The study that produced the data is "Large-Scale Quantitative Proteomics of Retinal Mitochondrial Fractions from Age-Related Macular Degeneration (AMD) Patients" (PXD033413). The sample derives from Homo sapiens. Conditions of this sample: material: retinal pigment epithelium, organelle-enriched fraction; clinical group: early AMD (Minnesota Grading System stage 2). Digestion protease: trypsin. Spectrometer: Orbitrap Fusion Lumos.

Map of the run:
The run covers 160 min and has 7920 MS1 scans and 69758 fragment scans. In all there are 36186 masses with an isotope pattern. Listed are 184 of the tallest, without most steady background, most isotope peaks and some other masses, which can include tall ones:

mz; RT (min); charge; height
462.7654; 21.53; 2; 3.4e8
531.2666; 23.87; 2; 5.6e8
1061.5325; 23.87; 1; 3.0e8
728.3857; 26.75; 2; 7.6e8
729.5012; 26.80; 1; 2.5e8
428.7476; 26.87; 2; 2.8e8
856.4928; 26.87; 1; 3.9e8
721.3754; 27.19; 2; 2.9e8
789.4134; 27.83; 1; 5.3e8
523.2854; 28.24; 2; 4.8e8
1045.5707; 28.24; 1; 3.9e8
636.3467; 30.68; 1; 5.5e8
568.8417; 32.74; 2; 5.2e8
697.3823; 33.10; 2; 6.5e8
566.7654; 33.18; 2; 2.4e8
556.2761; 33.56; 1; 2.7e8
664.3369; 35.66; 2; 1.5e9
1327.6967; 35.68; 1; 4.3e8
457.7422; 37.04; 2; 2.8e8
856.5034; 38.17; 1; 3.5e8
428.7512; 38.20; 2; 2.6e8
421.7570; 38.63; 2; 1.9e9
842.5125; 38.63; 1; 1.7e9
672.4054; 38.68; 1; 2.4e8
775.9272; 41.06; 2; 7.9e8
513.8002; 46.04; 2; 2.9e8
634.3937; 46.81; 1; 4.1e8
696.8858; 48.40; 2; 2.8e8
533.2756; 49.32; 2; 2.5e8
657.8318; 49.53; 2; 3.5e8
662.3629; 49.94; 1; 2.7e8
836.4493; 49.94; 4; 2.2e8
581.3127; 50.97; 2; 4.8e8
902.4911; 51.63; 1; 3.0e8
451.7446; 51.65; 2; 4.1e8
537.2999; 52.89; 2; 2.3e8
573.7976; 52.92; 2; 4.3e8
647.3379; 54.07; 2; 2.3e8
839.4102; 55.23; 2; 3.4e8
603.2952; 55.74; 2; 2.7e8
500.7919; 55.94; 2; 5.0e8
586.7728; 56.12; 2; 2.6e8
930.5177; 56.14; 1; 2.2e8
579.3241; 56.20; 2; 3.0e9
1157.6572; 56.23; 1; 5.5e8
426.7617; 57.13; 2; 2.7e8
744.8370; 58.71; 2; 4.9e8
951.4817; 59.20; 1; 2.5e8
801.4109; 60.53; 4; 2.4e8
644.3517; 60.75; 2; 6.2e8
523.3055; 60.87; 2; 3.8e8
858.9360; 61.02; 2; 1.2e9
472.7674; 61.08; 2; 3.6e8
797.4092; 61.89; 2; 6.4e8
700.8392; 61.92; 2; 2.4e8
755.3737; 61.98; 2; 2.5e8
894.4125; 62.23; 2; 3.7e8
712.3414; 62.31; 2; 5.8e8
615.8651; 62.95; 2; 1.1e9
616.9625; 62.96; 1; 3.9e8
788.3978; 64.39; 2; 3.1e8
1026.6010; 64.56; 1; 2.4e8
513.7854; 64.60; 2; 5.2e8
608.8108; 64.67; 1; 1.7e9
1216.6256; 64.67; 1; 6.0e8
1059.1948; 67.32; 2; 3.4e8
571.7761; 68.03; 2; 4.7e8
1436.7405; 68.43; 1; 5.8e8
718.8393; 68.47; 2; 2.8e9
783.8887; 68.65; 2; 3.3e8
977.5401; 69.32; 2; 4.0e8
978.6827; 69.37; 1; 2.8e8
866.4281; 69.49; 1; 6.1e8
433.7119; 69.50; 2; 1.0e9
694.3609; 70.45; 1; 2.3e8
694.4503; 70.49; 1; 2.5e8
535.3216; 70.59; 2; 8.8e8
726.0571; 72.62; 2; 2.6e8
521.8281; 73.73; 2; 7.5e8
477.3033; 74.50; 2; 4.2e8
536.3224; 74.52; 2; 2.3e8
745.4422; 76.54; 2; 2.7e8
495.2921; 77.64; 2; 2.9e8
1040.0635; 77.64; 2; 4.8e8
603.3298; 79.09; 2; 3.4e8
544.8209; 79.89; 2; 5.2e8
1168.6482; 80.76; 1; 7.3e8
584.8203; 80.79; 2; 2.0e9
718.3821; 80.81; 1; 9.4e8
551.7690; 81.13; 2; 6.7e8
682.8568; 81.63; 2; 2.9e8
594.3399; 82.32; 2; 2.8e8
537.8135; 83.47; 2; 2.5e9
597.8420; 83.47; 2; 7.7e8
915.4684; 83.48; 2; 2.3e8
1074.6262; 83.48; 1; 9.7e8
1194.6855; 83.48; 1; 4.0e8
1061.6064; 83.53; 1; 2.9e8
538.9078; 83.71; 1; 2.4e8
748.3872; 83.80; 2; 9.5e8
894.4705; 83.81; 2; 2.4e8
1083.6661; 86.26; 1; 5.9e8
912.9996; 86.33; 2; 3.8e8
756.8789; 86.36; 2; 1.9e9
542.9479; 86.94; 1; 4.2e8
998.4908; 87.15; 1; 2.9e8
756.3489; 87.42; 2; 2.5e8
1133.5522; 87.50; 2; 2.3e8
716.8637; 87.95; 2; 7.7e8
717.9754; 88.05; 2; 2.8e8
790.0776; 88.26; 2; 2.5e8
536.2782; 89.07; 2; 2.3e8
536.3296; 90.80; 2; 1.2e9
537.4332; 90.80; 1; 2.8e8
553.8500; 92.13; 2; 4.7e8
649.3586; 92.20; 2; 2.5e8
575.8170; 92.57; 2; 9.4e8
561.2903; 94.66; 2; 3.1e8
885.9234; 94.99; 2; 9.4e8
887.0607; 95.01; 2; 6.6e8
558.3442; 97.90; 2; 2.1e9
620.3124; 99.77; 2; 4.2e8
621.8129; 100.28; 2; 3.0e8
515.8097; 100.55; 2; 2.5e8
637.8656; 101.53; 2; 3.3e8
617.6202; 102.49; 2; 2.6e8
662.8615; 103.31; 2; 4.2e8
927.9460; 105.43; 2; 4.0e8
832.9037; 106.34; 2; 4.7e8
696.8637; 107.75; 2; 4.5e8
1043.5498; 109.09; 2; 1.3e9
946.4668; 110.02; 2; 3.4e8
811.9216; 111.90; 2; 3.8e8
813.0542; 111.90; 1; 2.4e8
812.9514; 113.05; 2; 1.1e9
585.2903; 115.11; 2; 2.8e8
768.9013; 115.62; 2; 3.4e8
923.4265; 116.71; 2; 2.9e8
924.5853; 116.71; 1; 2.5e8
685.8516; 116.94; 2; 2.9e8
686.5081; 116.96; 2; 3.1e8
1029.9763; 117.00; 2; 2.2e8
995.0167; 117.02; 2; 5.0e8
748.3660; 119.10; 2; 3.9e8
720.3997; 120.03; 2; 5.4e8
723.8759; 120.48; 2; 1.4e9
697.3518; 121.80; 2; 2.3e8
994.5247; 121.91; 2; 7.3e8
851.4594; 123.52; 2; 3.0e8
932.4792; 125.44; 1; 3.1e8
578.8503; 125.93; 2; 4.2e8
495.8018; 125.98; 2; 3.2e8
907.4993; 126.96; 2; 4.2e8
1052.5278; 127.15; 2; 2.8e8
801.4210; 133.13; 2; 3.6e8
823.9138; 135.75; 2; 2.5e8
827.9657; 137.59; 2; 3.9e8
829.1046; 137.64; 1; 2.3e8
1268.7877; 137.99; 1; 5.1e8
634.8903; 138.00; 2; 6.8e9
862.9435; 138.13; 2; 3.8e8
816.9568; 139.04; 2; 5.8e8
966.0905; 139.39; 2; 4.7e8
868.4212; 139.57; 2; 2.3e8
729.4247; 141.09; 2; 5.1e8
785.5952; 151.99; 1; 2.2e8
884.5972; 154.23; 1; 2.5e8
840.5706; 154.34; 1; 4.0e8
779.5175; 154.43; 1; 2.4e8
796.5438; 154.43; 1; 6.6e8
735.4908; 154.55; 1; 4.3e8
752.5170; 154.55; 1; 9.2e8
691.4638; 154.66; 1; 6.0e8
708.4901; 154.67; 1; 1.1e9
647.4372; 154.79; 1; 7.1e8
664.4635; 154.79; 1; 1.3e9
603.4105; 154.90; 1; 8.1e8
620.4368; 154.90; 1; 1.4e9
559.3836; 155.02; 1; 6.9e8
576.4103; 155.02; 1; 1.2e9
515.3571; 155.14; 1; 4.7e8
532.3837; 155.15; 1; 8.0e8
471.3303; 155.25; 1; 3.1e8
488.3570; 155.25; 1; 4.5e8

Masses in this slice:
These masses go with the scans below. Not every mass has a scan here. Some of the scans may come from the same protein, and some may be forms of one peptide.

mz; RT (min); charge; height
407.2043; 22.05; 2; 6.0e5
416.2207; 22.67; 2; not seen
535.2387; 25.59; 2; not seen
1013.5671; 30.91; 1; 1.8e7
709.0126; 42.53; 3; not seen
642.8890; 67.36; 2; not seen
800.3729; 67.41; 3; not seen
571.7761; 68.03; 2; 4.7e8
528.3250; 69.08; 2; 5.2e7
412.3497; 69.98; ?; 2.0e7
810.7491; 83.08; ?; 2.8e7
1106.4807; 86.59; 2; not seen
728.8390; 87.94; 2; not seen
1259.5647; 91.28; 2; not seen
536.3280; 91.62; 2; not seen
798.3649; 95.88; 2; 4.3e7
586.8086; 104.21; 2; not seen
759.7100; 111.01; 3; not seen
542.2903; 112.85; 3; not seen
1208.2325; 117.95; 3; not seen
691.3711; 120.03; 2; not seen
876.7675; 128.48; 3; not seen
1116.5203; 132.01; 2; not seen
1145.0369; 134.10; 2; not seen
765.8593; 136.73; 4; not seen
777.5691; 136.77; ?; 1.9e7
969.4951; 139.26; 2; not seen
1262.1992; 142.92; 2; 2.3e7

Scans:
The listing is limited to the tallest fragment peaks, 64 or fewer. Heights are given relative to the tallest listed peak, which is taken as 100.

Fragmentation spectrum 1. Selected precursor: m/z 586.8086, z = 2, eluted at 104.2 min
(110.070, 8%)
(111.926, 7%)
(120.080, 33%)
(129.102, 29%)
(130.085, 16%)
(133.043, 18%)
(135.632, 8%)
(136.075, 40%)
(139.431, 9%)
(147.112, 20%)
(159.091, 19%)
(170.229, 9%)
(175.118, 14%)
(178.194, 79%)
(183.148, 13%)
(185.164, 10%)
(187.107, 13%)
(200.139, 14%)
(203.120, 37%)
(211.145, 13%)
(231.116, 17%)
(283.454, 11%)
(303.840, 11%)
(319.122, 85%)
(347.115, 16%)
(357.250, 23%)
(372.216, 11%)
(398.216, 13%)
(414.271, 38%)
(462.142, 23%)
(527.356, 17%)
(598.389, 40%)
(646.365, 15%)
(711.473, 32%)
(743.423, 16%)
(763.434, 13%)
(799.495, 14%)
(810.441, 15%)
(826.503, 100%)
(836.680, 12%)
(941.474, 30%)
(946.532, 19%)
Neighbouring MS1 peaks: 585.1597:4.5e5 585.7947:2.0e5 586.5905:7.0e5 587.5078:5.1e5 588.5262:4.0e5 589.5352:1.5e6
Peak annotations:
| m/z | ion |
|---|---|
| 147.112 | y1+ +K |
| 357.250 | y3+ +PL |
| 414.271 | y4+ +G |
| 527.356 | y5+ +L |
| 598.389 | y6+ +A |
| 711.473 | y7+ +I |
| 826.503 | y8+ +D |
| 347.115 | b2+ +C(cam)W |
| 462.142 | b3+ +D |
| 129.102 | y1-H2O+ |
| 130.085 | y1-NH3+ |
| 133.043 | a1+ |
| 319.122 | a2+ |
| 183.148 | PL-CO internal |
| 211.145 | PL internal |
| 159.091 | imm. W |
Top hit: C(cam)WDIALGPLK
How sure: 99%

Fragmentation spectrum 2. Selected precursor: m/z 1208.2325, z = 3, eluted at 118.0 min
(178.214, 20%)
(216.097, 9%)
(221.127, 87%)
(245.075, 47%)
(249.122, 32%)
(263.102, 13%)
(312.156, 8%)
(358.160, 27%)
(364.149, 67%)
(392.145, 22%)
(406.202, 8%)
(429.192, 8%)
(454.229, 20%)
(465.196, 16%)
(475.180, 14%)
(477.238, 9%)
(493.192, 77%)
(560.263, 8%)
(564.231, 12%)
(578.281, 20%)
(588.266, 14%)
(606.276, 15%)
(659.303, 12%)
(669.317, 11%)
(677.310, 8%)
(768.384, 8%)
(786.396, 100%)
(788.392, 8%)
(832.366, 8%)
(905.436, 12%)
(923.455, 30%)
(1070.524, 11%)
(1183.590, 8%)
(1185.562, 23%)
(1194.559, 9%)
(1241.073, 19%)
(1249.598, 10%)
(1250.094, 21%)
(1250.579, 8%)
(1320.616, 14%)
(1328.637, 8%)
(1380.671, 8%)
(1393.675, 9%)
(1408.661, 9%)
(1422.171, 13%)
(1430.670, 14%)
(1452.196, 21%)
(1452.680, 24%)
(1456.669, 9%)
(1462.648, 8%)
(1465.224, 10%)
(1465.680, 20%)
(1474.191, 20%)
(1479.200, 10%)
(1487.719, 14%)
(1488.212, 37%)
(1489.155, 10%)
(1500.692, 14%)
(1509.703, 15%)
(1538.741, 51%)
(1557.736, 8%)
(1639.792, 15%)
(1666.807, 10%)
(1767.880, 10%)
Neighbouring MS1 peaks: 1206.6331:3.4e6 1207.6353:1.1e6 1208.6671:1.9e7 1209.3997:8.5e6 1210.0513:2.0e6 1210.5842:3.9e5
Peak annotations:
| m/z | ion |
|---|---|
| 786.396 | y8+ |
| 923.455 | y9+ +H |
| 1070.524 | y10+ +F |
| 1538.741 | y14+ |
| 1639.792 | y15+ +T |
| 1767.880 | y16+ +K |
| 1185.562 | y23++ |
| 1249.598 | y24++ +Q |
| 249.122 | b2+ +TF |
| 364.149 | b3+ +D |
| 493.192 | b4+ +E |
| 606.276 | b5+ +I |
| 677.310 | b6+ +A |
| 768.384 | y8-H2O+ |
| 905.436 | y9-H2O+ |
| 1241.073 | y24-NH3++ |
| 1500.692 | y29-NH3++ |
| 475.180 | b4-H2O+ |
| 588.266 | b5-H2O+ |
| 659.303 | b6-H2O+ |
| 221.127 | a2+ |
| 465.196 | a4+ |
| 578.281 | a5+ |
| 216.097 | SQ internal |
| 245.075 | DE internal |
| 263.102 | FD internal |
| 358.160 | DEI internal |
| 392.145 | FDE internal |
| 454.229 | PLGAD internal |
| 1250.094 | y24++ 13C |
Top hit: TFDEIASGFR(cit)QGGASQSDKTPEELFHPLGADSQV
How sure: 85%

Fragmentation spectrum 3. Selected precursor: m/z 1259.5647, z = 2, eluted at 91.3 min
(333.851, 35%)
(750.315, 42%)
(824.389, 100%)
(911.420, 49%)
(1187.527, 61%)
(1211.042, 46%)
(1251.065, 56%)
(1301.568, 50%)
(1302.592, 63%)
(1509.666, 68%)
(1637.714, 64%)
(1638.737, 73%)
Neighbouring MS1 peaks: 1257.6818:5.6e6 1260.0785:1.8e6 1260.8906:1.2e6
Peak annotations:
| m/z | ion |
|---|---|
| 824.389 | y8+ |
| 911.420 | y9+ +S |
| 1301.568 | y12+ +DQF |
| 1509.666 | y14+ +AH |
| 1637.714 | y15+ +Q |
| 750.315 | b7-H2O+ |
| 1251.065 | prec-NH3++ |
Top hit: AMTDTFTLQAHDQFSPFSSSSGR
How sure: 60%

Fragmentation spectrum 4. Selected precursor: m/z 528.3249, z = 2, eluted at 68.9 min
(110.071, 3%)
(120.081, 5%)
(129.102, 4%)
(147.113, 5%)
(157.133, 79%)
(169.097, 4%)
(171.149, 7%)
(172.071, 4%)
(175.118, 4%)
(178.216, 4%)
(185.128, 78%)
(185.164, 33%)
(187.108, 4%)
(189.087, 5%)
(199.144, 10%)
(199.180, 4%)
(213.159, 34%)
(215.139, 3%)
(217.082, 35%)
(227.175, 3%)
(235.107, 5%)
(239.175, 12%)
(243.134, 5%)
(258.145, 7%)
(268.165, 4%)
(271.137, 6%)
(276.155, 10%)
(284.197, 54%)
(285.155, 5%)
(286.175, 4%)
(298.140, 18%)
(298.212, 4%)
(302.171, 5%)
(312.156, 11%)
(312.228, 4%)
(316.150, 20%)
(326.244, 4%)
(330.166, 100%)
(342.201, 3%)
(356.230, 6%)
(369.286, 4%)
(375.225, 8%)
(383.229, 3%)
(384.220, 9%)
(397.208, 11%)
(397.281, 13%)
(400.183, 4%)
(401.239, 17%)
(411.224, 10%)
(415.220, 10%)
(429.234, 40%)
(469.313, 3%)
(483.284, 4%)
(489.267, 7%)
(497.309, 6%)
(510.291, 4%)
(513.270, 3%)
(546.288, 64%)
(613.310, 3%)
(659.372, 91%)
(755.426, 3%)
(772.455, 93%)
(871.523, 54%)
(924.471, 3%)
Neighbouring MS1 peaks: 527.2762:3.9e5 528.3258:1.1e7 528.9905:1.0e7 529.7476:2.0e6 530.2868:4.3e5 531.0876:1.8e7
Peak annotations:
| m/z | ion |
|---|---|
| 147.113 | y1+ +K |
| 276.155 | y2+ +E |
| 375.225 | y3+ +V |
| 489.267 | y4+ +N |
| 546.288 | y5+ +G |
| 659.372 | y6+ +I |
| 772.455 | y7+ +L |
| 871.523 | y8+ +V |
| 185.128 | b2+ +AL |
| 284.197 | b3+ +V |
| 397.281 | b4+ +L |
| 129.102 | y1-H2O+ |
| 258.145 | y2-H2O+ |
| 755.426 | y7-NH3+ |
| 157.133 | a2+ |
| 369.286 | a4+ |
| 172.071 | GN internal |
| 185.164 | LV-CO internal |
| 199.180 | LI-CO internal |
| 213.159 | LV internal |
| 227.175 | LI internal |
| 285.155 | IGN internal |
| 326.244 | LVL internal |
| 400.183 | GNVE internal |
Top hit: ALVLIGNVEK
How sure: 99%

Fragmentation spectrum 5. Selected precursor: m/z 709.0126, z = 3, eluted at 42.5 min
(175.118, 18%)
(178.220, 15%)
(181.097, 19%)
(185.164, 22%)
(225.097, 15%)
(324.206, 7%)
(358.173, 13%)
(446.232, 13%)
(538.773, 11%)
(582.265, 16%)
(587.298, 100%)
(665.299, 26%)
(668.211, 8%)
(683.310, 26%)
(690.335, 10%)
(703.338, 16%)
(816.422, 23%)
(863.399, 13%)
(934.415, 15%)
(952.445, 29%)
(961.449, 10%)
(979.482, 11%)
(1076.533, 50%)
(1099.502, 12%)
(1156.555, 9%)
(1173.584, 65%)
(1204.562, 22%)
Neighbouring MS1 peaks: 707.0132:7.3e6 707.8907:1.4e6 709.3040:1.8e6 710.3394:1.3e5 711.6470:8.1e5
Peak annotations:
| m/z | ion |
|---|---|
| 175.118 | y1+ +R |
| 446.232 | y4+ +SSP |
| 703.338 | y6+ +QE |
| 816.422 | y7+ +L |
| 979.482 | y8+ +Y |
| 1076.533 | y9+ +P |
| 538.773 | y9++ |
| 1173.584 | y10+ +P |
| 587.298 | y10++ |
| 225.097 | b2+ +SH |
| 582.265 | b6+ |
| 683.310 | b7+ +T |
| 952.445 | b10+ +PTA |
| 1156.555 | y10-NH3+ |
| 665.299 | b7-H2O+ |
| 863.399 | b9-H2O+ |
| 358.173 | PPY internal |
Top hit: SHSGNVTPTAPPYLQESSPR
How sure: 99%

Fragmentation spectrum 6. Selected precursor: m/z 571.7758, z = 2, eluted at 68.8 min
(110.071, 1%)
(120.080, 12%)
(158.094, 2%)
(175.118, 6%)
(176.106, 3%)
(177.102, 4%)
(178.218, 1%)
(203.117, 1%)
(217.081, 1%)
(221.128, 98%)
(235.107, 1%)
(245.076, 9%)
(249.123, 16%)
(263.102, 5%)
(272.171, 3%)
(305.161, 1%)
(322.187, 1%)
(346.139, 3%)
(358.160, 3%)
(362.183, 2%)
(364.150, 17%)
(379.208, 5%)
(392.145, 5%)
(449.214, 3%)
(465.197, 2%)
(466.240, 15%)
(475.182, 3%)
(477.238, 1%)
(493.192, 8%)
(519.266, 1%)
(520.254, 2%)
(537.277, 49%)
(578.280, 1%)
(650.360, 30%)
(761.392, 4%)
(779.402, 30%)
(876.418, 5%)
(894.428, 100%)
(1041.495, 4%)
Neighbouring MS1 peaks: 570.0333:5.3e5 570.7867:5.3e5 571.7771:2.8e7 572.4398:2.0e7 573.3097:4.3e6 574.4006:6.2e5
Relative to scan 2, the neutral mass is about 2480.14 Da lighter. The peaks in common include that scan's b2+, b3+ and b4+.
Peak annotations:
| m/z | ion |
|---|---|
| 175.118 | y1+ +R |
| 322.187 | y2+ +F |
| 379.208 | y3+ +G |
| 466.240 | y4+ +S |
| 537.277 | y5+ +A |
| 650.360 | y6+ +I |
| 779.402 | y7+ +E |
| 894.428 | y8+ +D |
| 1041.495 | y9+ +F |
| 249.123 | b2+ +TF |
| 364.150 | b3+ +D |
| 493.192 | b4+ +E |
| 158.094 | y1-NH3+ |
| 305.161 | y2-NH3+ |
| 362.183 | y3-NH3+ |
| 449.214 | y4-NH3+ |
| 519.266 | y5-H2O+ |
| 520.254 | y5-NH3+ |
| 761.392 | y7-H2O+ |
| 876.418 | y8-H2O+ |
| 346.139 | b3-H2O+ |
| 475.182 | b4-H2O+ |
| 221.128 | a2+ |
| 465.197 | a4+ |
| 217.081 | DE-CO internal |
| 235.107 | FD-CO internal |
| 245.076 | DE internal |
| 263.102 | FD internal |
| 358.160 | DEI internal |
| 392.145 | FDE internal |
| 120.080 | imm. F |
Top hit: TFDEIASGFR
How sure: 99%

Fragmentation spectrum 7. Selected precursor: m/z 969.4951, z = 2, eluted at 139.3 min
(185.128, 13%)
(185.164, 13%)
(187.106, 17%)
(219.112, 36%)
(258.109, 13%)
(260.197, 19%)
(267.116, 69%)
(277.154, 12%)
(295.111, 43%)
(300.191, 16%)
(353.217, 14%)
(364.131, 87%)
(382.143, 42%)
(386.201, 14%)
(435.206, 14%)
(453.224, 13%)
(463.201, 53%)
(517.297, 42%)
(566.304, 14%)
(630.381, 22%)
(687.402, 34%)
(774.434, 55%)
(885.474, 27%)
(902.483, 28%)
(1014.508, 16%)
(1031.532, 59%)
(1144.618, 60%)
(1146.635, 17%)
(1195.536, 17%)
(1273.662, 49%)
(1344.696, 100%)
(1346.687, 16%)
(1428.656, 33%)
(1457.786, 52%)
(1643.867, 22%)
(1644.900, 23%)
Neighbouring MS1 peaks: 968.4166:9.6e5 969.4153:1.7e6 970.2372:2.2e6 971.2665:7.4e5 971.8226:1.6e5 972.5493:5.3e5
Peak annotations:
| m/z | ion |
|---|---|
| 260.197 | y2+ +LK |
| 517.297 | y5+ +GAE |
| 630.381 | y6+ +L |
| 687.402 | y7+ +G |
| 774.434 | y8+ +S |
| 1031.532 | y10+ +EQ |
| 1144.618 | y11+ +L |
| 1273.662 | y12+ +E |
| 1344.696 | y13+ +A |
| 1457.786 | y14+ +I |
| 1643.867 | y16+ +SV |
| 295.111 | b2+ +YM |
| 382.143 | b3+ +S |
| 885.474 | y9-NH3+ |
| 1014.508 | y10-NH3+ |
| 364.131 | b3-H2O+ |
| 463.201 | b4-H2O+ |
| 267.116 | a2+ |
| 185.128 | IA internal |
| 187.106 | SV internal |
| 258.109 | EQ internal |
| 300.191 | SVI internal |
| 386.201 | QSGL internal |
Top hit: YMSVIAELEQSGLGAELK
How sure: 99%

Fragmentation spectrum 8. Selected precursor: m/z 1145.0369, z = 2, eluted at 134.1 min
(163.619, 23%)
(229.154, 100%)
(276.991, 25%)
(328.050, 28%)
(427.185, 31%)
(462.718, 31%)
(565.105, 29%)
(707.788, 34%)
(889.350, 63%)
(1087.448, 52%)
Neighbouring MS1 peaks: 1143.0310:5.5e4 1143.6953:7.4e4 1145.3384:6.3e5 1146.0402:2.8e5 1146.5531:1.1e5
Peak annotations:
| m/z | ion |
|---|---|
| 229.154 | y2+ +PL |
| 889.350 | b7+ |
| 1087.448 | b9+ +PT |
| 707.788 | b12++ +PDD |
| 427.185 | PDDV internal |
Top hit: C(cam)VEHAYEPTPDDVAISYLPL
How sure: 60%

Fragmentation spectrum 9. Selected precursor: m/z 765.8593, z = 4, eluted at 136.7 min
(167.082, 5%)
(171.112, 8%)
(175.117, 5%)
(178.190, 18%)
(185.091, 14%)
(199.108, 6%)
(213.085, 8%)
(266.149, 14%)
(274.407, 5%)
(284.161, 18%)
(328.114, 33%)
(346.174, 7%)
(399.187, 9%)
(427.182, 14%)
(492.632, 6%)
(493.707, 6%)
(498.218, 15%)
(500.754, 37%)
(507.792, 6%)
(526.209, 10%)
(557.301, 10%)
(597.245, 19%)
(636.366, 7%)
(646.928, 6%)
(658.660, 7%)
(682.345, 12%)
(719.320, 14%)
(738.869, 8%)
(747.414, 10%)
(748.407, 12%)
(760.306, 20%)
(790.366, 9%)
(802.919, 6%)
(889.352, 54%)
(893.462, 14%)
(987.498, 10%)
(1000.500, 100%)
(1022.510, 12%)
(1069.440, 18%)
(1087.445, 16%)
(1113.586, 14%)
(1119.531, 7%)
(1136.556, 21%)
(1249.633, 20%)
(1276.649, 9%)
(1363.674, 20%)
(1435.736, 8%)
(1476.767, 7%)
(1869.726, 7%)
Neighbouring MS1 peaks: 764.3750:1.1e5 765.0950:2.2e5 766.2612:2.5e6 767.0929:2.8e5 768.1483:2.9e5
Peak annotations:
| m/z | ion |
|---|---|
| 175.117 | y1+ +R |
| 719.320 | y5+ |
| 790.366 | y6+ +A |
| 1000.500 | y8+ +PL |
| 500.754 | y8++ |
| 1113.586 | y9+ +L |
| 557.301 | y9++ |
| 1276.649 | y10+ +Y |
| 1363.674 | y11+ +S |
| 682.345 | y11++ |
| 1476.767 | y12+ +I |
| 987.498 | y17++ |
| 658.660 | y17+++ |
| 526.209 | b4+ |
| 597.245 | b5+ +A |
| 760.306 | b6+ +Y |
| 889.352 | b7+ +E |
| 493.707 | b8++ +P |
| 1087.445 | b9+ +T |
| 1069.440 | b9-H2O+ |
| 171.112 | VA internal |
| 185.091 | PD-CO internal |
| 199.108 | PT internal |
| 213.085 | PD internal |
| 328.114 | PDD internal |
| 427.182 | PDDV internal |
| 498.218 | PDDVA internal |
Top hit: C(cam)VEHAYEPTPDDVAISYLPLAHMFER
How sure: 99%

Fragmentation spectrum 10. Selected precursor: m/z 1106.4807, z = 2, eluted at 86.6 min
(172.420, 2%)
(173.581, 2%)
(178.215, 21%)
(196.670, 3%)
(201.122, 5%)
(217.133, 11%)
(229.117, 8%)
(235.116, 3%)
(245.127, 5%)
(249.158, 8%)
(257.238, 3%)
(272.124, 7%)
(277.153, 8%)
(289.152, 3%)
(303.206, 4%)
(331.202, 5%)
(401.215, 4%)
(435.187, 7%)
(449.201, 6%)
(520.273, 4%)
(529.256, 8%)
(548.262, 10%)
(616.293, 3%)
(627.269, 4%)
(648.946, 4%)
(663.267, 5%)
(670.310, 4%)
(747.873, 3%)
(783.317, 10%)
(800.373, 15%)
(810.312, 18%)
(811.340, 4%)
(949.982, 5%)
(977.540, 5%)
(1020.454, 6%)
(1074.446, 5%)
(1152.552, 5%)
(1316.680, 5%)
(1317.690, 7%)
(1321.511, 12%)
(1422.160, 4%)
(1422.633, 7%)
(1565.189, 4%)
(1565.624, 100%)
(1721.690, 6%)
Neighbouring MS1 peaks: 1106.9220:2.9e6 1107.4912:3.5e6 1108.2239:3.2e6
Peak annotations: none
Top hit: no peptide assigned

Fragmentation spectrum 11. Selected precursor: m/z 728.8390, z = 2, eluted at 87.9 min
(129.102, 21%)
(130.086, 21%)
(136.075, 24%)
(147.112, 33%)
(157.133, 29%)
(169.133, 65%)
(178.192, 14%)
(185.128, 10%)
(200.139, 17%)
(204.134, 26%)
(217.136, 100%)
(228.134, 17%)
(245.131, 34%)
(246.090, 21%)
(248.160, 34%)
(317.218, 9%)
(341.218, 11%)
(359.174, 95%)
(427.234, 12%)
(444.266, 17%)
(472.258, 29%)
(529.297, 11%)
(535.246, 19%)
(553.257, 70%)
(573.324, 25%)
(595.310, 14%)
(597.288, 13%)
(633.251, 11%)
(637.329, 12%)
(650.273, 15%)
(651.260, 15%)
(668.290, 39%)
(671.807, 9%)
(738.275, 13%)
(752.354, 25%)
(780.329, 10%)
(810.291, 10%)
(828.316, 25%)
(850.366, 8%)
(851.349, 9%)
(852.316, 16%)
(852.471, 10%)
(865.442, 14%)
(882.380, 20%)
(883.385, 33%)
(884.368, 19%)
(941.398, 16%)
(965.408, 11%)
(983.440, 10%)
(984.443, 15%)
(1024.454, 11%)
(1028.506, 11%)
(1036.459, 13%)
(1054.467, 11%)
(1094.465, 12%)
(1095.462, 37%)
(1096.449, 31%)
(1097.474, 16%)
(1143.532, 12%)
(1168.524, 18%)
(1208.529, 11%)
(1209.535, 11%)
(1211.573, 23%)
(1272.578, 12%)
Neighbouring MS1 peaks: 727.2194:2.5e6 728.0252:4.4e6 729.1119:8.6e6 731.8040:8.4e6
Peak annotations:
| m/z | ion |
|---|---|
| 147.112 | y1+ +K |
| 248.160 | y2+ +T |
| 573.324 | y5+ +PDL |
| 245.131 | b2+ +IM |
| 359.174 | b3+ +N |
| 472.258 | b4+ +L |
| 129.102 | y1-H2O+ |
| 130.086 | y1-NH3+ |
| 217.136 | a2+ |
| 444.266 | a4+ |
| 341.218 | NLI internal |
Top hit: IMNLIC(cam)DPDLTK with an aluminium ion in place of three protons (+23.958 Da) (unlocalised)
How sure: 90%

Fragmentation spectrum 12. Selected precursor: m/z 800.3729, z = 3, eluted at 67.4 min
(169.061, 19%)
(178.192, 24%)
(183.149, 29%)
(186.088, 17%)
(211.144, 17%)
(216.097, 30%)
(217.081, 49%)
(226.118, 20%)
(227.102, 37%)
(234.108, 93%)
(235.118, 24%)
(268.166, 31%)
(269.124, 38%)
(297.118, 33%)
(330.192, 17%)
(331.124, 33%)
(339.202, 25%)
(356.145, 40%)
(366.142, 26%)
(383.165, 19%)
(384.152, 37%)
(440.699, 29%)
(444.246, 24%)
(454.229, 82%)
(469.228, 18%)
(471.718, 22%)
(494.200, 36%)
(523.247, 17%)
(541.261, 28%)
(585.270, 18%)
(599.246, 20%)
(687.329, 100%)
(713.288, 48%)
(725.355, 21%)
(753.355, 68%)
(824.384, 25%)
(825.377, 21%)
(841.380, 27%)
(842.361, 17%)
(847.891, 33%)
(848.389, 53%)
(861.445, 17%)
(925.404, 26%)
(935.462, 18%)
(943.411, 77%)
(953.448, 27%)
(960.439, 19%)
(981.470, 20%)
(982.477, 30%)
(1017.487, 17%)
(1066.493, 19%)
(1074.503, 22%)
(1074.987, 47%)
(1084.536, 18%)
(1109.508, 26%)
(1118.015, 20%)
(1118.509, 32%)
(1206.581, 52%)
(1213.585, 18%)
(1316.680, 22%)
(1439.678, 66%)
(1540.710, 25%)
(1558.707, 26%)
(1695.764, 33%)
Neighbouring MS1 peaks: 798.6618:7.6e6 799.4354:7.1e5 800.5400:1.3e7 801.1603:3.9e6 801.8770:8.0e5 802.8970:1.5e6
Peak annotations:
| m/z | ion |
|---|---|
| 234.108 | y2+ +SQ |
| 687.329 | y7+ |
| 824.384 | y8+ +H |
| 1084.536 | y10+ +LF |
| 1213.585 | y11+ +E |
| 1439.678 | y13+ +PE |
| 1540.710 | y14+ +T |
| 186.088 | b2+ +QG |
| 960.439 | b10+ |
| 216.097 | y2-H2O+ |
| 217.081 | y2-NH3+ |
| 331.124 | y3-H2O+ |
| 953.448 | y9-H2O+ |
| 169.061 | b2-NH3+ |
| 297.118 | b4-NH3+ |
| 383.165 | b5-H2O+ |
| 384.152 | b5-NH3+ |
| 599.246 | b7-NH3+ |
| 713.288 | b8-H2O+ |
| 841.380 | b9-H2O+ |
| 842.361 | b9-NH3+ |
| 943.411 | b10-NH3+ |
| 471.718 | b10-H2O++ |
| 1558.707 | b15-NH3+ |
| 1695.764 | b16-NH3+ |
| 847.891 | b16-H2O++ |
| 848.389 | b16-NH3++ |
| 981.470 | b19-H2O++ |
| 1017.487 | b20-NH3++ |
| 1074.503 | b21-H2O++ |
| 1074.987 | b21-NH3++ |
| 1118.015 | b22-H2O++ |
| 1118.509 | b22-NH3++ |
| 183.149 | PL-CO internal |
| 211.144 | PL internal |
| 227.102 | PE internal |
| 235.118 | HP internal |
| 268.166 | PLG internal |
| 339.202 | PLGA internal |
| 356.145 | PEE internal |
| 454.229 | PLGAD internal |
| 469.228 | PEEL internal |
| 541.261 | PLGADS internal |
| 753.355 | PEELFH internal |
Top hit: QGGASQSDKTPEELFHPLGADSQ
How sure: 90%

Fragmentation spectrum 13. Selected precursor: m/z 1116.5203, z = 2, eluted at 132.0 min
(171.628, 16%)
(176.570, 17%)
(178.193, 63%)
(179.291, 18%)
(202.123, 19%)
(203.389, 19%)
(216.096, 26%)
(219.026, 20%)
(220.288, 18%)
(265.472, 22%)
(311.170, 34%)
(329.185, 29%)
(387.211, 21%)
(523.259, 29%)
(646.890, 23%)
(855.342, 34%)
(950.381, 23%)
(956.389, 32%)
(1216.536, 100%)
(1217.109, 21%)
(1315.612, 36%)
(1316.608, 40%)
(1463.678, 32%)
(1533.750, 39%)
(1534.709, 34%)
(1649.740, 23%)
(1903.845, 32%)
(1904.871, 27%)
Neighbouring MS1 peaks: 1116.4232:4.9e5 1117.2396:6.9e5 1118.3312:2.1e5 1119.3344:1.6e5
Peak annotations:
| m/z | ion |
|---|---|
| 523.259 | y5+ |
| 855.342 | y8+ +GC(cam)D |
| 956.389 | y9+ +T |
| 1216.536 | y11+ +FI |
| 1315.612 | y12+ +V |
| 1903.845 | y18+ |
| 216.096 | b2+ +QS |
| 329.185 | b3+ +L |
| 311.170 | b3-H2O+ |
| 1316.608 | y12+ 13C |
Top hit: QSLPASN(deam)AFVFITGC(cam)DSGFGR
How sure: 35%

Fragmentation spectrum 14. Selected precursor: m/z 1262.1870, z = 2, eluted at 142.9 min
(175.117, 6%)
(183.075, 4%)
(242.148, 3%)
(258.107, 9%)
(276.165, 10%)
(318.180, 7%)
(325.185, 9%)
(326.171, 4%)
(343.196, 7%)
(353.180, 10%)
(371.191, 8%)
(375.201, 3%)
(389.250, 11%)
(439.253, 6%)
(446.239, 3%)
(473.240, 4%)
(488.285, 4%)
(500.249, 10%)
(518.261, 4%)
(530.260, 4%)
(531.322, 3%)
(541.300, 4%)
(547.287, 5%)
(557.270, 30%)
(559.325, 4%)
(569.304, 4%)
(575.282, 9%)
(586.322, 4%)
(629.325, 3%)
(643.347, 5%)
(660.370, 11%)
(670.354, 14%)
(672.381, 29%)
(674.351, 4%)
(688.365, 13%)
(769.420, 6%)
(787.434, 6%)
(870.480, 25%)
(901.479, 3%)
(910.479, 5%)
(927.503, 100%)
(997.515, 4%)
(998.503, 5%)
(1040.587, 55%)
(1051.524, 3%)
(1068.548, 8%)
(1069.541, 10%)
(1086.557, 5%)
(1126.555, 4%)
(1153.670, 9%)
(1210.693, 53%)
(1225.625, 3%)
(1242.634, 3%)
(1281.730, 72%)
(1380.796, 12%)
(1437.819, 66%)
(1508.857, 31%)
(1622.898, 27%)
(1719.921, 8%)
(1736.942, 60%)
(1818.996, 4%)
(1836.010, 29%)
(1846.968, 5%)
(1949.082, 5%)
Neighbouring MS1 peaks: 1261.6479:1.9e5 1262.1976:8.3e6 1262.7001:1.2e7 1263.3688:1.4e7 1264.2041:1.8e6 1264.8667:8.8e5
Peak annotations:
| m/z | ion |
|---|---|
| 175.117 | y1+ +R |
| 276.165 | y2+ +T |
| 389.250 | y3+ +L |
| 672.381 | y5+ +PW |
| 870.480 | y7+ +PT |
| 927.503 | y8+ +G |
| 1040.587 | y9+ +I |
| 1153.670 | y10+ +I |
| 1210.693 | y11+ +G |
| 1281.730 | y12+ +A |
| 1380.796 | y13+ +V |
| 1437.819 | y14+ +G |
| 1508.857 | y15+ +A |
| 1622.898 | y16+ +N |
| 1736.942 | y17+ +N |
| 1836.010 | y18+ +V |
| 258.107 | b3+ +EAG |
| 371.191 | b4+ +L |
| 518.261 | b5+ +F |
| 575.282 | b6+ +G |
| 688.365 | b7+ +L |
| 787.434 | b8+ +V |
| 901.479 | b9+ +N |
| 1086.557 | b11+ +NA |
| 910.479 | y8-NH3+ |
| 1719.921 | y17-NH3+ |
| 1818.996 | y18-NH3+ |
| 183.075 | b2-H2O+ |
| 353.180 | b4-H2O+ |
| 500.249 | b5-H2O+ |
| 557.270 | b6-H2O+ |
| 670.354 | b7-H2O+ |
| 769.420 | b8-H2O+ |
| 997.515 | b10-H2O+ |
| 1068.548 | b11-H2O+ |
| 1126.555 | b12-NH3+ |
| 1225.625 | b13-NH3+ |
| 343.196 | a4+ |
| 547.287 | a6+ |
| 660.370 | a7+ |
| 242.148 | AGL internal |
| 318.180 | GLF internal |
| 375.201 | GLFG internal |
Top hit: EAGLFGLVNNAGVAGIIGPTPWLTR
How sure: 99%

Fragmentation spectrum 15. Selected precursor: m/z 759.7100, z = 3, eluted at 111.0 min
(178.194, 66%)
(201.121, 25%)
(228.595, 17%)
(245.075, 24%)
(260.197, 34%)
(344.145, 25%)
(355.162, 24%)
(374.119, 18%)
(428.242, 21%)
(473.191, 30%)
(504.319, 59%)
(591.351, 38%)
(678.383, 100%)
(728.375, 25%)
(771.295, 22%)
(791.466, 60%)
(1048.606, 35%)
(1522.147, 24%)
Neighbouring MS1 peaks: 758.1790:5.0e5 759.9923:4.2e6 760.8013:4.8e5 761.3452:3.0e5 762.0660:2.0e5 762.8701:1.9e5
Peak annotations:
| m/z | ion |
|---|---|
| 260.197 | y2+ +LK |
| 504.319 | y4+ +PF |
| 591.351 | y5+ +S |
| 678.383 | y6+ +S |
| 791.466 | y7+ +L |
| 1048.606 | y10+ +GSL |
| 344.145 | b3+ +VED |
| 473.191 | b4+ +E |
| 201.121 | a2+ |
| 245.075 | ED internal |
| 374.119 | EDE internal |
Top hit: VEDEVNSGVGQDGSLLSSPFLK
How sure: 90%

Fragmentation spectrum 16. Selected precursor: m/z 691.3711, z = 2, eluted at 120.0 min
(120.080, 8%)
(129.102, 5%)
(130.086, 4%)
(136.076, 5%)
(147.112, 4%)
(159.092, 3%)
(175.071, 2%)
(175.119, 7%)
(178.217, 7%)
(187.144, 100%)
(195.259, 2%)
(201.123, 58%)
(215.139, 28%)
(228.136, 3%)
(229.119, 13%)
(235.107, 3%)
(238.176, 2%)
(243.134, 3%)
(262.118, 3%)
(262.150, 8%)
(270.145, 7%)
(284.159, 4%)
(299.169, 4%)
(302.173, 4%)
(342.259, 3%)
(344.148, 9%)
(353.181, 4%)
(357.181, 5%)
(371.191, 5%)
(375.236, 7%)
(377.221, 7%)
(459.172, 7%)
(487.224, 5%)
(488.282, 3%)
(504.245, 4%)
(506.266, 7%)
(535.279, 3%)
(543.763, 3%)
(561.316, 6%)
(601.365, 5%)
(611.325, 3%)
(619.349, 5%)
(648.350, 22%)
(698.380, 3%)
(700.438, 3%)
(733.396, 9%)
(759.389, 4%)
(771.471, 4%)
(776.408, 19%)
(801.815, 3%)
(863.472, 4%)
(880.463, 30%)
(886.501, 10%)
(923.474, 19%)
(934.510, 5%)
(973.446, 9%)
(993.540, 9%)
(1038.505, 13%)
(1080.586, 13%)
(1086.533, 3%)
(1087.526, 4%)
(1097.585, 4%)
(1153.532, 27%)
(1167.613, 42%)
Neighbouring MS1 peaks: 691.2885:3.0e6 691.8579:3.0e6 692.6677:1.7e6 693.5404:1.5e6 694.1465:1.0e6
Peak annotations:
| m/z | ion |
|---|---|
| 147.112 | y1+ +K |
| 377.221 | y3+ +MV |
| 506.266 | y4+ +E |
| 619.349 | y5+ +I |
| 733.396 | y6+ +N |
| 880.463 | y7+ +F |
| 993.540 | y8+ +I |
| 1080.586 | y9+ +S |
| 1167.613 | y10+ +S |
| 215.139 | b2+ +TL |
| 302.173 | b3+ +S |
| 129.102 | y1-H2O+ |
| 130.086 | y1-NH3+ |
| 284.159 | b3-H2O+ |
| 371.191 | b4-H2O+ |
| 187.144 | a2+ |
| 175.071 | SS internal |
| 201.123 | LS internal |
| 228.136 | NI internal |
| 243.134 | IE internal |
| 262.118 | FN internal |
| 357.181 | NIE internal |
| 504.245 | FNIE internal |
| 120.080 | imm. F |
Top hit: TLSSIFNIEMVK
How sure: 99%
Another precursor seems to contribute: DLDDFQSWLSR, 2+, precursor 691.32. Ions: y1+ 175.119, b2+ 229.119, y2+ 262.150, b3+ 344.148, y3+ 375.236, b4+ 459.172, y4+ 561.316, y5+ 648.350, y6+ 776.408, y7+ 923.474, y8+ 1038.505, y9+ 1153.532

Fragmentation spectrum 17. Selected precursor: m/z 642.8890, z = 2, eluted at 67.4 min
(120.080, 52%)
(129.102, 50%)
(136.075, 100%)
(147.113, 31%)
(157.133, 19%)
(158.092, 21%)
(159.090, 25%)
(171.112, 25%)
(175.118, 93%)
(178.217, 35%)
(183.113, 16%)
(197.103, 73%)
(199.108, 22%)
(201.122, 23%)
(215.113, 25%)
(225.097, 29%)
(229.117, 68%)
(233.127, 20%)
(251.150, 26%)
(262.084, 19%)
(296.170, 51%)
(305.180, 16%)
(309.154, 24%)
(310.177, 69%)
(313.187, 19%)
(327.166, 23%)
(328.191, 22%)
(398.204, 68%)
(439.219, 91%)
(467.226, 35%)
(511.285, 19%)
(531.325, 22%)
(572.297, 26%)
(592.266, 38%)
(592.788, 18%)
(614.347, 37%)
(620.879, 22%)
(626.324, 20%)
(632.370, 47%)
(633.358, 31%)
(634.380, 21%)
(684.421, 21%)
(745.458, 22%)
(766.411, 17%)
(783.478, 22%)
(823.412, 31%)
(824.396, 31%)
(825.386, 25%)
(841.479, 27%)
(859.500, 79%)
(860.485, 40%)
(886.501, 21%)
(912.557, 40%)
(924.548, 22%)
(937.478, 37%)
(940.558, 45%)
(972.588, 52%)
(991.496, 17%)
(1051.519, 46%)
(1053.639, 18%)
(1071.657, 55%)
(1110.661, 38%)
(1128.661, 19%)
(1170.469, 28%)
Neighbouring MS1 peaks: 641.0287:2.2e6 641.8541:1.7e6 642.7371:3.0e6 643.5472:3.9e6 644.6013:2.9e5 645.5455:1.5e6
Peak annotations:
| m/z | ion |
|---|---|
| 175.118 | y1+ +R |
| 531.325 | y5+ |
| 632.370 | y6+ +T |
| 745.458 | y7+ +I |
| 859.500 | y8+ +N |
| 972.588 | y9+ +I |
| 1071.657 | y10+ +V |
| 841.479 | b8+ |
| 940.558 | b9+ +V |
| 1053.639 | b10+ +L |
| 1110.661 | b11+ +G |
| 158.092 | y1-NH3+ |
| 215.113 | y2-NH3+ |
| 197.103 | b2-NH3+ |
| 296.170 | b3-NH3+ |
| 912.557 | a9+ |
| 634.380 | prec-NH3++ |
Top hit: GRVINITSVLGR
How sure: 99%

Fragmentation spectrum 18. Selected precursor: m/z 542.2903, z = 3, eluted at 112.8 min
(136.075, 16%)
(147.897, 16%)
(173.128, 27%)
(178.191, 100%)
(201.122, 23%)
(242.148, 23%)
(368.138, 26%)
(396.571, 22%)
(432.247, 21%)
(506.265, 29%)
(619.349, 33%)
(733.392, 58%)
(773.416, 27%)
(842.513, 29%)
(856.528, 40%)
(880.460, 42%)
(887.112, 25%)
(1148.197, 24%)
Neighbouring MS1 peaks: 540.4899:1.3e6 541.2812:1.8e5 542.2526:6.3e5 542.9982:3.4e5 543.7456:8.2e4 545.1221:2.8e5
Compared with scan 16, the neutral mass is about 243.12 Da heavier. Shared peaks include that scan's y4+, y5+, y6+ and y7+.
Peak annotations:
| m/z | ion |
|---|---|
| 506.265 | y4+ |
| 619.349 | y5+ +I |
| 733.392 | y6+ +N |
| 880.460 | y7+ +F |
Top hit: DKTLSSIFNIEMVK
How sure: 90%

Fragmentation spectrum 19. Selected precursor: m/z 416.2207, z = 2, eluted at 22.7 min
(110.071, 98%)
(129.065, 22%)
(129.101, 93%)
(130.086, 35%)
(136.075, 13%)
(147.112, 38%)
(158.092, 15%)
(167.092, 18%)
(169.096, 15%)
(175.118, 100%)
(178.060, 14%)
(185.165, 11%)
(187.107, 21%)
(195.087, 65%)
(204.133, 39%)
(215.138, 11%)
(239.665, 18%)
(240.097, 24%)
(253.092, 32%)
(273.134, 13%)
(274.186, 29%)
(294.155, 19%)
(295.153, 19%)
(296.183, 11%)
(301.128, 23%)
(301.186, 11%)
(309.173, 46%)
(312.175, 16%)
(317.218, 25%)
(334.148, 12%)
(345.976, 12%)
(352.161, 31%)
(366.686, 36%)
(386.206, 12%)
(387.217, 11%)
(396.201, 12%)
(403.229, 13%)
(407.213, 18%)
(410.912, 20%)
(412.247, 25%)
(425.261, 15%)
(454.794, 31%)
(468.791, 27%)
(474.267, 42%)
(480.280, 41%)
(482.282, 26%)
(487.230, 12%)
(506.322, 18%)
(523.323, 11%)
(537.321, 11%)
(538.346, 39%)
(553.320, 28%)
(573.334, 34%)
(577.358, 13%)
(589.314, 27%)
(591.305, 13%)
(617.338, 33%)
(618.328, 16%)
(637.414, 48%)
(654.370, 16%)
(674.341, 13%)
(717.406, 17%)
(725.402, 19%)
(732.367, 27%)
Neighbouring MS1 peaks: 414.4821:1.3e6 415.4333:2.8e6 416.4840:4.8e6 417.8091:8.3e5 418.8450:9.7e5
Peak annotations:
| m/z | ion |
|---|---|
| 147.112 | y1+ +K |
| 204.133 | y2+ +G |
| 317.218 | y3+ +L |
| 480.280 | y4+ +Y |
| 617.338 | y5+ +H |
| 309.173 | y5++ |
| 732.367 | y6+ +D |
| 366.686 | y6++ |
| 352.161 | b3+ +VDH |
| 129.101 | y1-H2O+ |
| 130.086 | y1-NH3+ |
| 334.148 | b3-H2O+ |
| 187.107 | a2+ |
| 407.213 | prec-H2O++ |
| 110.071 | imm. H |
| 136.075 | imm. Y |
Top hit: VDHYLGK
How sure: 99%

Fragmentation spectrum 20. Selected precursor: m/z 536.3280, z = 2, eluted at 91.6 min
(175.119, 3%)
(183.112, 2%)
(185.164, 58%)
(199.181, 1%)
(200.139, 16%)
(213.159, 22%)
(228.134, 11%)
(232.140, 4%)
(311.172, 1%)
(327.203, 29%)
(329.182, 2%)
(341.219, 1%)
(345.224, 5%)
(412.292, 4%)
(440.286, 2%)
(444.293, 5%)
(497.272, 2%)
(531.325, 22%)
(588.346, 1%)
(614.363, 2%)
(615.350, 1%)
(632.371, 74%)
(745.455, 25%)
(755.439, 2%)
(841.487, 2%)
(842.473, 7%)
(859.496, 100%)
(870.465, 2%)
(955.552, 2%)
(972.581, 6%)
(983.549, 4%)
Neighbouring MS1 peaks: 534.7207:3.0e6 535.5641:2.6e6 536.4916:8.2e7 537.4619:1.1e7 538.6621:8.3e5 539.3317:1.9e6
Compared with scan 17, this peptide measures about 213.12 Da lighter. The peaks in common include scan 17's y1+, y5+, y6+, y7+, y8+ and y9+.
Peak annotations:
| m/z | ion |
|---|---|
| 175.119 | y1+ +R |
| 232.140 | y2+ +G |
| 345.224 | y3+ +L |
| 444.293 | y4+ +V |
| 531.325 | y5+ +S |
| 632.371 | y6+ +T |
| 745.455 | y7+ +I |
| 859.496 | y8+ +N |
| 972.581 | y9+ +I |
| 213.159 | b2+ +VI |
| 327.203 | b3+ +N |
| 440.286 | b4+ +I |
| 614.363 | y6-H2O+ |
| 615.350 | y6-NH3+ |
| 841.487 | y8-H2O+ |
| 842.473 | y8-NH3+ |
| 955.552 | y9-NH3+ |
| 185.164 | a2+ |
| 412.292 | a4+ |
| 200.139 | IN-CO internal |
| 228.134 | IN internal |
| 311.172 | NIT-H2O internal |
| 329.182 | NIT internal |
| 341.219 | INI internal |
Top hit: VINITSVLGR
How sure: 99%

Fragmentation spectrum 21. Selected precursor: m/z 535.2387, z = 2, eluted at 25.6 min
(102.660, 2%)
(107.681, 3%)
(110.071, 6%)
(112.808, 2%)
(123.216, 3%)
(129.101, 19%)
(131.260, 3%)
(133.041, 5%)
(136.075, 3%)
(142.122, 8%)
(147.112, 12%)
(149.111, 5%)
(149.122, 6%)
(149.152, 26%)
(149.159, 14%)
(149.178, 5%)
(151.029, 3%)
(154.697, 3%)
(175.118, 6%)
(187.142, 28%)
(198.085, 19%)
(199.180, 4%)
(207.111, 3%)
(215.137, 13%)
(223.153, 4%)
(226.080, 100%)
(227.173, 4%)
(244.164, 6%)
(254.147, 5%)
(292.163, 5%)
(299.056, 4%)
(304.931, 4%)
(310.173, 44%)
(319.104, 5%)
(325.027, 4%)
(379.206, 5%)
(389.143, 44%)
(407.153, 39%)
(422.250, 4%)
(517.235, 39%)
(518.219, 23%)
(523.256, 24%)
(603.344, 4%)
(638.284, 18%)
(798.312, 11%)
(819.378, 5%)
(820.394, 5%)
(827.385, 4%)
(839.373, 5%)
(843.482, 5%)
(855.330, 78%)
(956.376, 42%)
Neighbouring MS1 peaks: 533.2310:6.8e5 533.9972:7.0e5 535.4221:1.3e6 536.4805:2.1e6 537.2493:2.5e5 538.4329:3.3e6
Peak annotations:
| m/z | ion |
|---|---|
| 175.118 | y1+ +R |
| 379.206 | y3+ +FG |
| 523.256 | y5+ +SG |
| 638.284 | y6+ +D |
| 798.312 | y7+ +C(cam) |
| 855.330 | y8+ +G |
| 956.376 | y9+ +T |
| 215.137 | b2+ +IT |
| 254.147 | b3-H2O+ |
| 187.142 | a2+ |
| 244.164 | a3+ |
| 319.104 | TGC(cam) internal |
| 407.153 | DSGF internal |
| 133.041 | imm. C(cam) |
Top hit: ITGC(cam)DSGFGR
How sure: 99%

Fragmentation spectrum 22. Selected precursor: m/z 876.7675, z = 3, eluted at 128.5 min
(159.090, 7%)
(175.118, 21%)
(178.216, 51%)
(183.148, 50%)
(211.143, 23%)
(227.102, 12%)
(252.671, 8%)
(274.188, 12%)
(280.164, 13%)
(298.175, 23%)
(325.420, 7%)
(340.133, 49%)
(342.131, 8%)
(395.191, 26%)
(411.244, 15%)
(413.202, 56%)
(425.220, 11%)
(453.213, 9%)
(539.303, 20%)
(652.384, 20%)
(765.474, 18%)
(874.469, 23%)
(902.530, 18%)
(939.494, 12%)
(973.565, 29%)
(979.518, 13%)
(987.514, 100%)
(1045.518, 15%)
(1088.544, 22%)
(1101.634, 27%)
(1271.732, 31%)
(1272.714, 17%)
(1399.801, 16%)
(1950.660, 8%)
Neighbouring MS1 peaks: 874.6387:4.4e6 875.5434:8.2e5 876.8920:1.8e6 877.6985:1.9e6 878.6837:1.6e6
Peak annotations:
| m/z | ion |
|---|---|
| 175.118 | y1+ +R |
| 274.188 | y2+ +V |
| 411.244 | y3+ +H |
| 539.303 | y4+ +Q |
| 652.384 | y5+ +L |
| 765.474 | y6+ +L |
| 902.530 | y7+ +H |
| 973.565 | y8+ +A |
| 1101.634 | y9+ +Q |
| 1271.732 | y11+ +GL |
| 1399.801 | y12+ +Q |
| 874.469 | y15++ +SNF |
| 987.514 | y17++ +PE |
| 1088.544 | y19++ +SD |
| 340.133 | b3+ +C(pyrocam)VP |
| 453.213 | b4+ +L |
| 425.220 | a4+ |
| 183.148 | PL-CO internal |
| 211.143 | PL internal |
| 227.102 | PE internal |
| 280.164 | PLS-H2O internal |
| 298.175 | PLS internal |
| 342.131 | DPE internal |
| 413.202 | PLSD internal |
Top hit: C(pyrocam)VPLSDPESNFQGLQAHLLQHVR
How sure: 70%

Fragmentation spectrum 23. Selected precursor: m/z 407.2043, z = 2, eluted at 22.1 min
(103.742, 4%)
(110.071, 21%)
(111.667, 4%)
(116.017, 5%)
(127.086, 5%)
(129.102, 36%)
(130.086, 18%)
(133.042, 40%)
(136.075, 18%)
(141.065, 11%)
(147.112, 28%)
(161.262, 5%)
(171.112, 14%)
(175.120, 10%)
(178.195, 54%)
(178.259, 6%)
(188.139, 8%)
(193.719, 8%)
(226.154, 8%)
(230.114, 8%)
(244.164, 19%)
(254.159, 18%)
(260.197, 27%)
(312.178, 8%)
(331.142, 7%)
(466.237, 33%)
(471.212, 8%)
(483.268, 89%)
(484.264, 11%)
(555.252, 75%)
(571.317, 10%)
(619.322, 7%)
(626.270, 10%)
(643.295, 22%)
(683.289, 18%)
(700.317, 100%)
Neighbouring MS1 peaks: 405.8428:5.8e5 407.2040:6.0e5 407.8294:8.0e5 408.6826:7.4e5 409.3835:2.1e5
Peak annotations:
| m/z | ion |
|---|---|
| 230.114 | y2+ +PN |
| 483.268 | y4+ +PR |
| 643.295 | y5+ +C(cam) |
| 700.317 | y6+ +G |
| 171.112 | b2+ +IG |
| 331.142 | b3+ +C(cam) |
| 466.237 | y4-NH3+ |
| 626.270 | y5-NH3+ |
| 683.289 | y6-NH3+ |
| 471.212 | GC(cam)PR internal |
| 133.042 | imm. C(cam) |
Top hit: IGC(cam)PRPN
How sure: 95%

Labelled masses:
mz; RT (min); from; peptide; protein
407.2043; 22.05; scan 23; IGC(cam)PRPN; PIP4P2
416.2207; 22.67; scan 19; VDHYLGK; H6PD
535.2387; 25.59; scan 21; ITGC(cam)DSGFGR; RDH5
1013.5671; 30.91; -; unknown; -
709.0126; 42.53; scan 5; SHSGNVTPTAPPYLQESSPR; PIP4P2
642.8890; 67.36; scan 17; GRVINITSVLGR; RDH5
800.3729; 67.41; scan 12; QGGASQSDKTPEELFHPLGADSQ; SLC2A1
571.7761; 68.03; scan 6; TFDEIASGFR; SLC2A1
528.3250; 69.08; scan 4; ALVLIGNVEK; ACSL5
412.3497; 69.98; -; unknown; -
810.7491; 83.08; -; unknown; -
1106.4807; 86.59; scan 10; unknown; -
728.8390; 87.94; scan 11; IMNLIC(cam)DPDLTK with an aluminium ion in place of three protons (+23.958 Da) (unlocalised); RDH5
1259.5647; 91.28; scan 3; AMTDTFTLQAHDQFSPFSSSSGR (uncertain); MCCC1, if the peptide is right
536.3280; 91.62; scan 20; VINITSVLGR; RDH5
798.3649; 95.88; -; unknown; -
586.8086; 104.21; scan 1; C(cam)WDIALGPLK; EMC4
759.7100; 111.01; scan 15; VEDEVNSGVGQDGSLLSSPFLK; SLC35A4
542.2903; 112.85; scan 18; DKTLSSIFNIEMVK; ATPAF1
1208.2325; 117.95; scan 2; TFDEIASGFR(cit)QGGASQSDKTPEELFHPLGADSQV; SLC2A1
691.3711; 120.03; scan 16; TLSSIFNIEMVK; ATPAF1
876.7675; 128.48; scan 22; C(pyrocam)VPLSDPESNFQGLQAHLLQHVR (uncertain); H6PD, if the peptide is right
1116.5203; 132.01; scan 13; QSLPASN(deam)AFVFITGC(cam)DSGFGR (only a guess); RDH5, if the peptide is right
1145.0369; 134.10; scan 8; C(cam)VEHAYEPTPDDVAISYLPL (uncertain); ACSL5, if the peptide is right
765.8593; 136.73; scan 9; C(cam)VEHAYEPTPDDVAISYLPLAHMFER; ACSL5
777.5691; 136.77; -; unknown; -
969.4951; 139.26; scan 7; YMSVIAELEQSGLGAELK; ATPAF1
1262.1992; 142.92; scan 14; EAGLFGLVNNAGVAGIIGPTPWLTR; RDH5

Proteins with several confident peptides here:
- Scans 2, 6 and 12: 3 peptides of Solute carrier family 2, facilitated glucose transporter member 1 (SLC2A1, P11166). These scans cover residues 459-492 of its 492 residues.
- Scans 4 and 9: 2 peptides of Long-chain-fatty-acid--CoA ligase 5 (ACSL5, Q9ULC5). These scans cover residues 191-200 and 288-313 of its 683 residues. Scan 8 may belong here too.
- Scans 5 and 23: 2 peptides of Type 2 phosphatidylinositol 4,5-bisphosphate 4-phosphatase (PIP4P2, Q8N4L2). These scans cover residues 16-35 and 114-120 of its 257 residues.
- Scans 7, 16 and 18: 3 peptides of ATP synthase mitochondrial F1 complex assembly factor 1 (ATPAF1, Q5TC12). These scans cover residues 141-154 and 303-320 of its 328 residues.
- Scans 11, 14, 17, 20 and 21: 5 peptides of Retinol dehydrogenase 5 (RDH5, Q92781). These scans cover residues 33-42, 102-126, 156-167 and 252-263 of its 318 residues. Scan 13 may belong here too.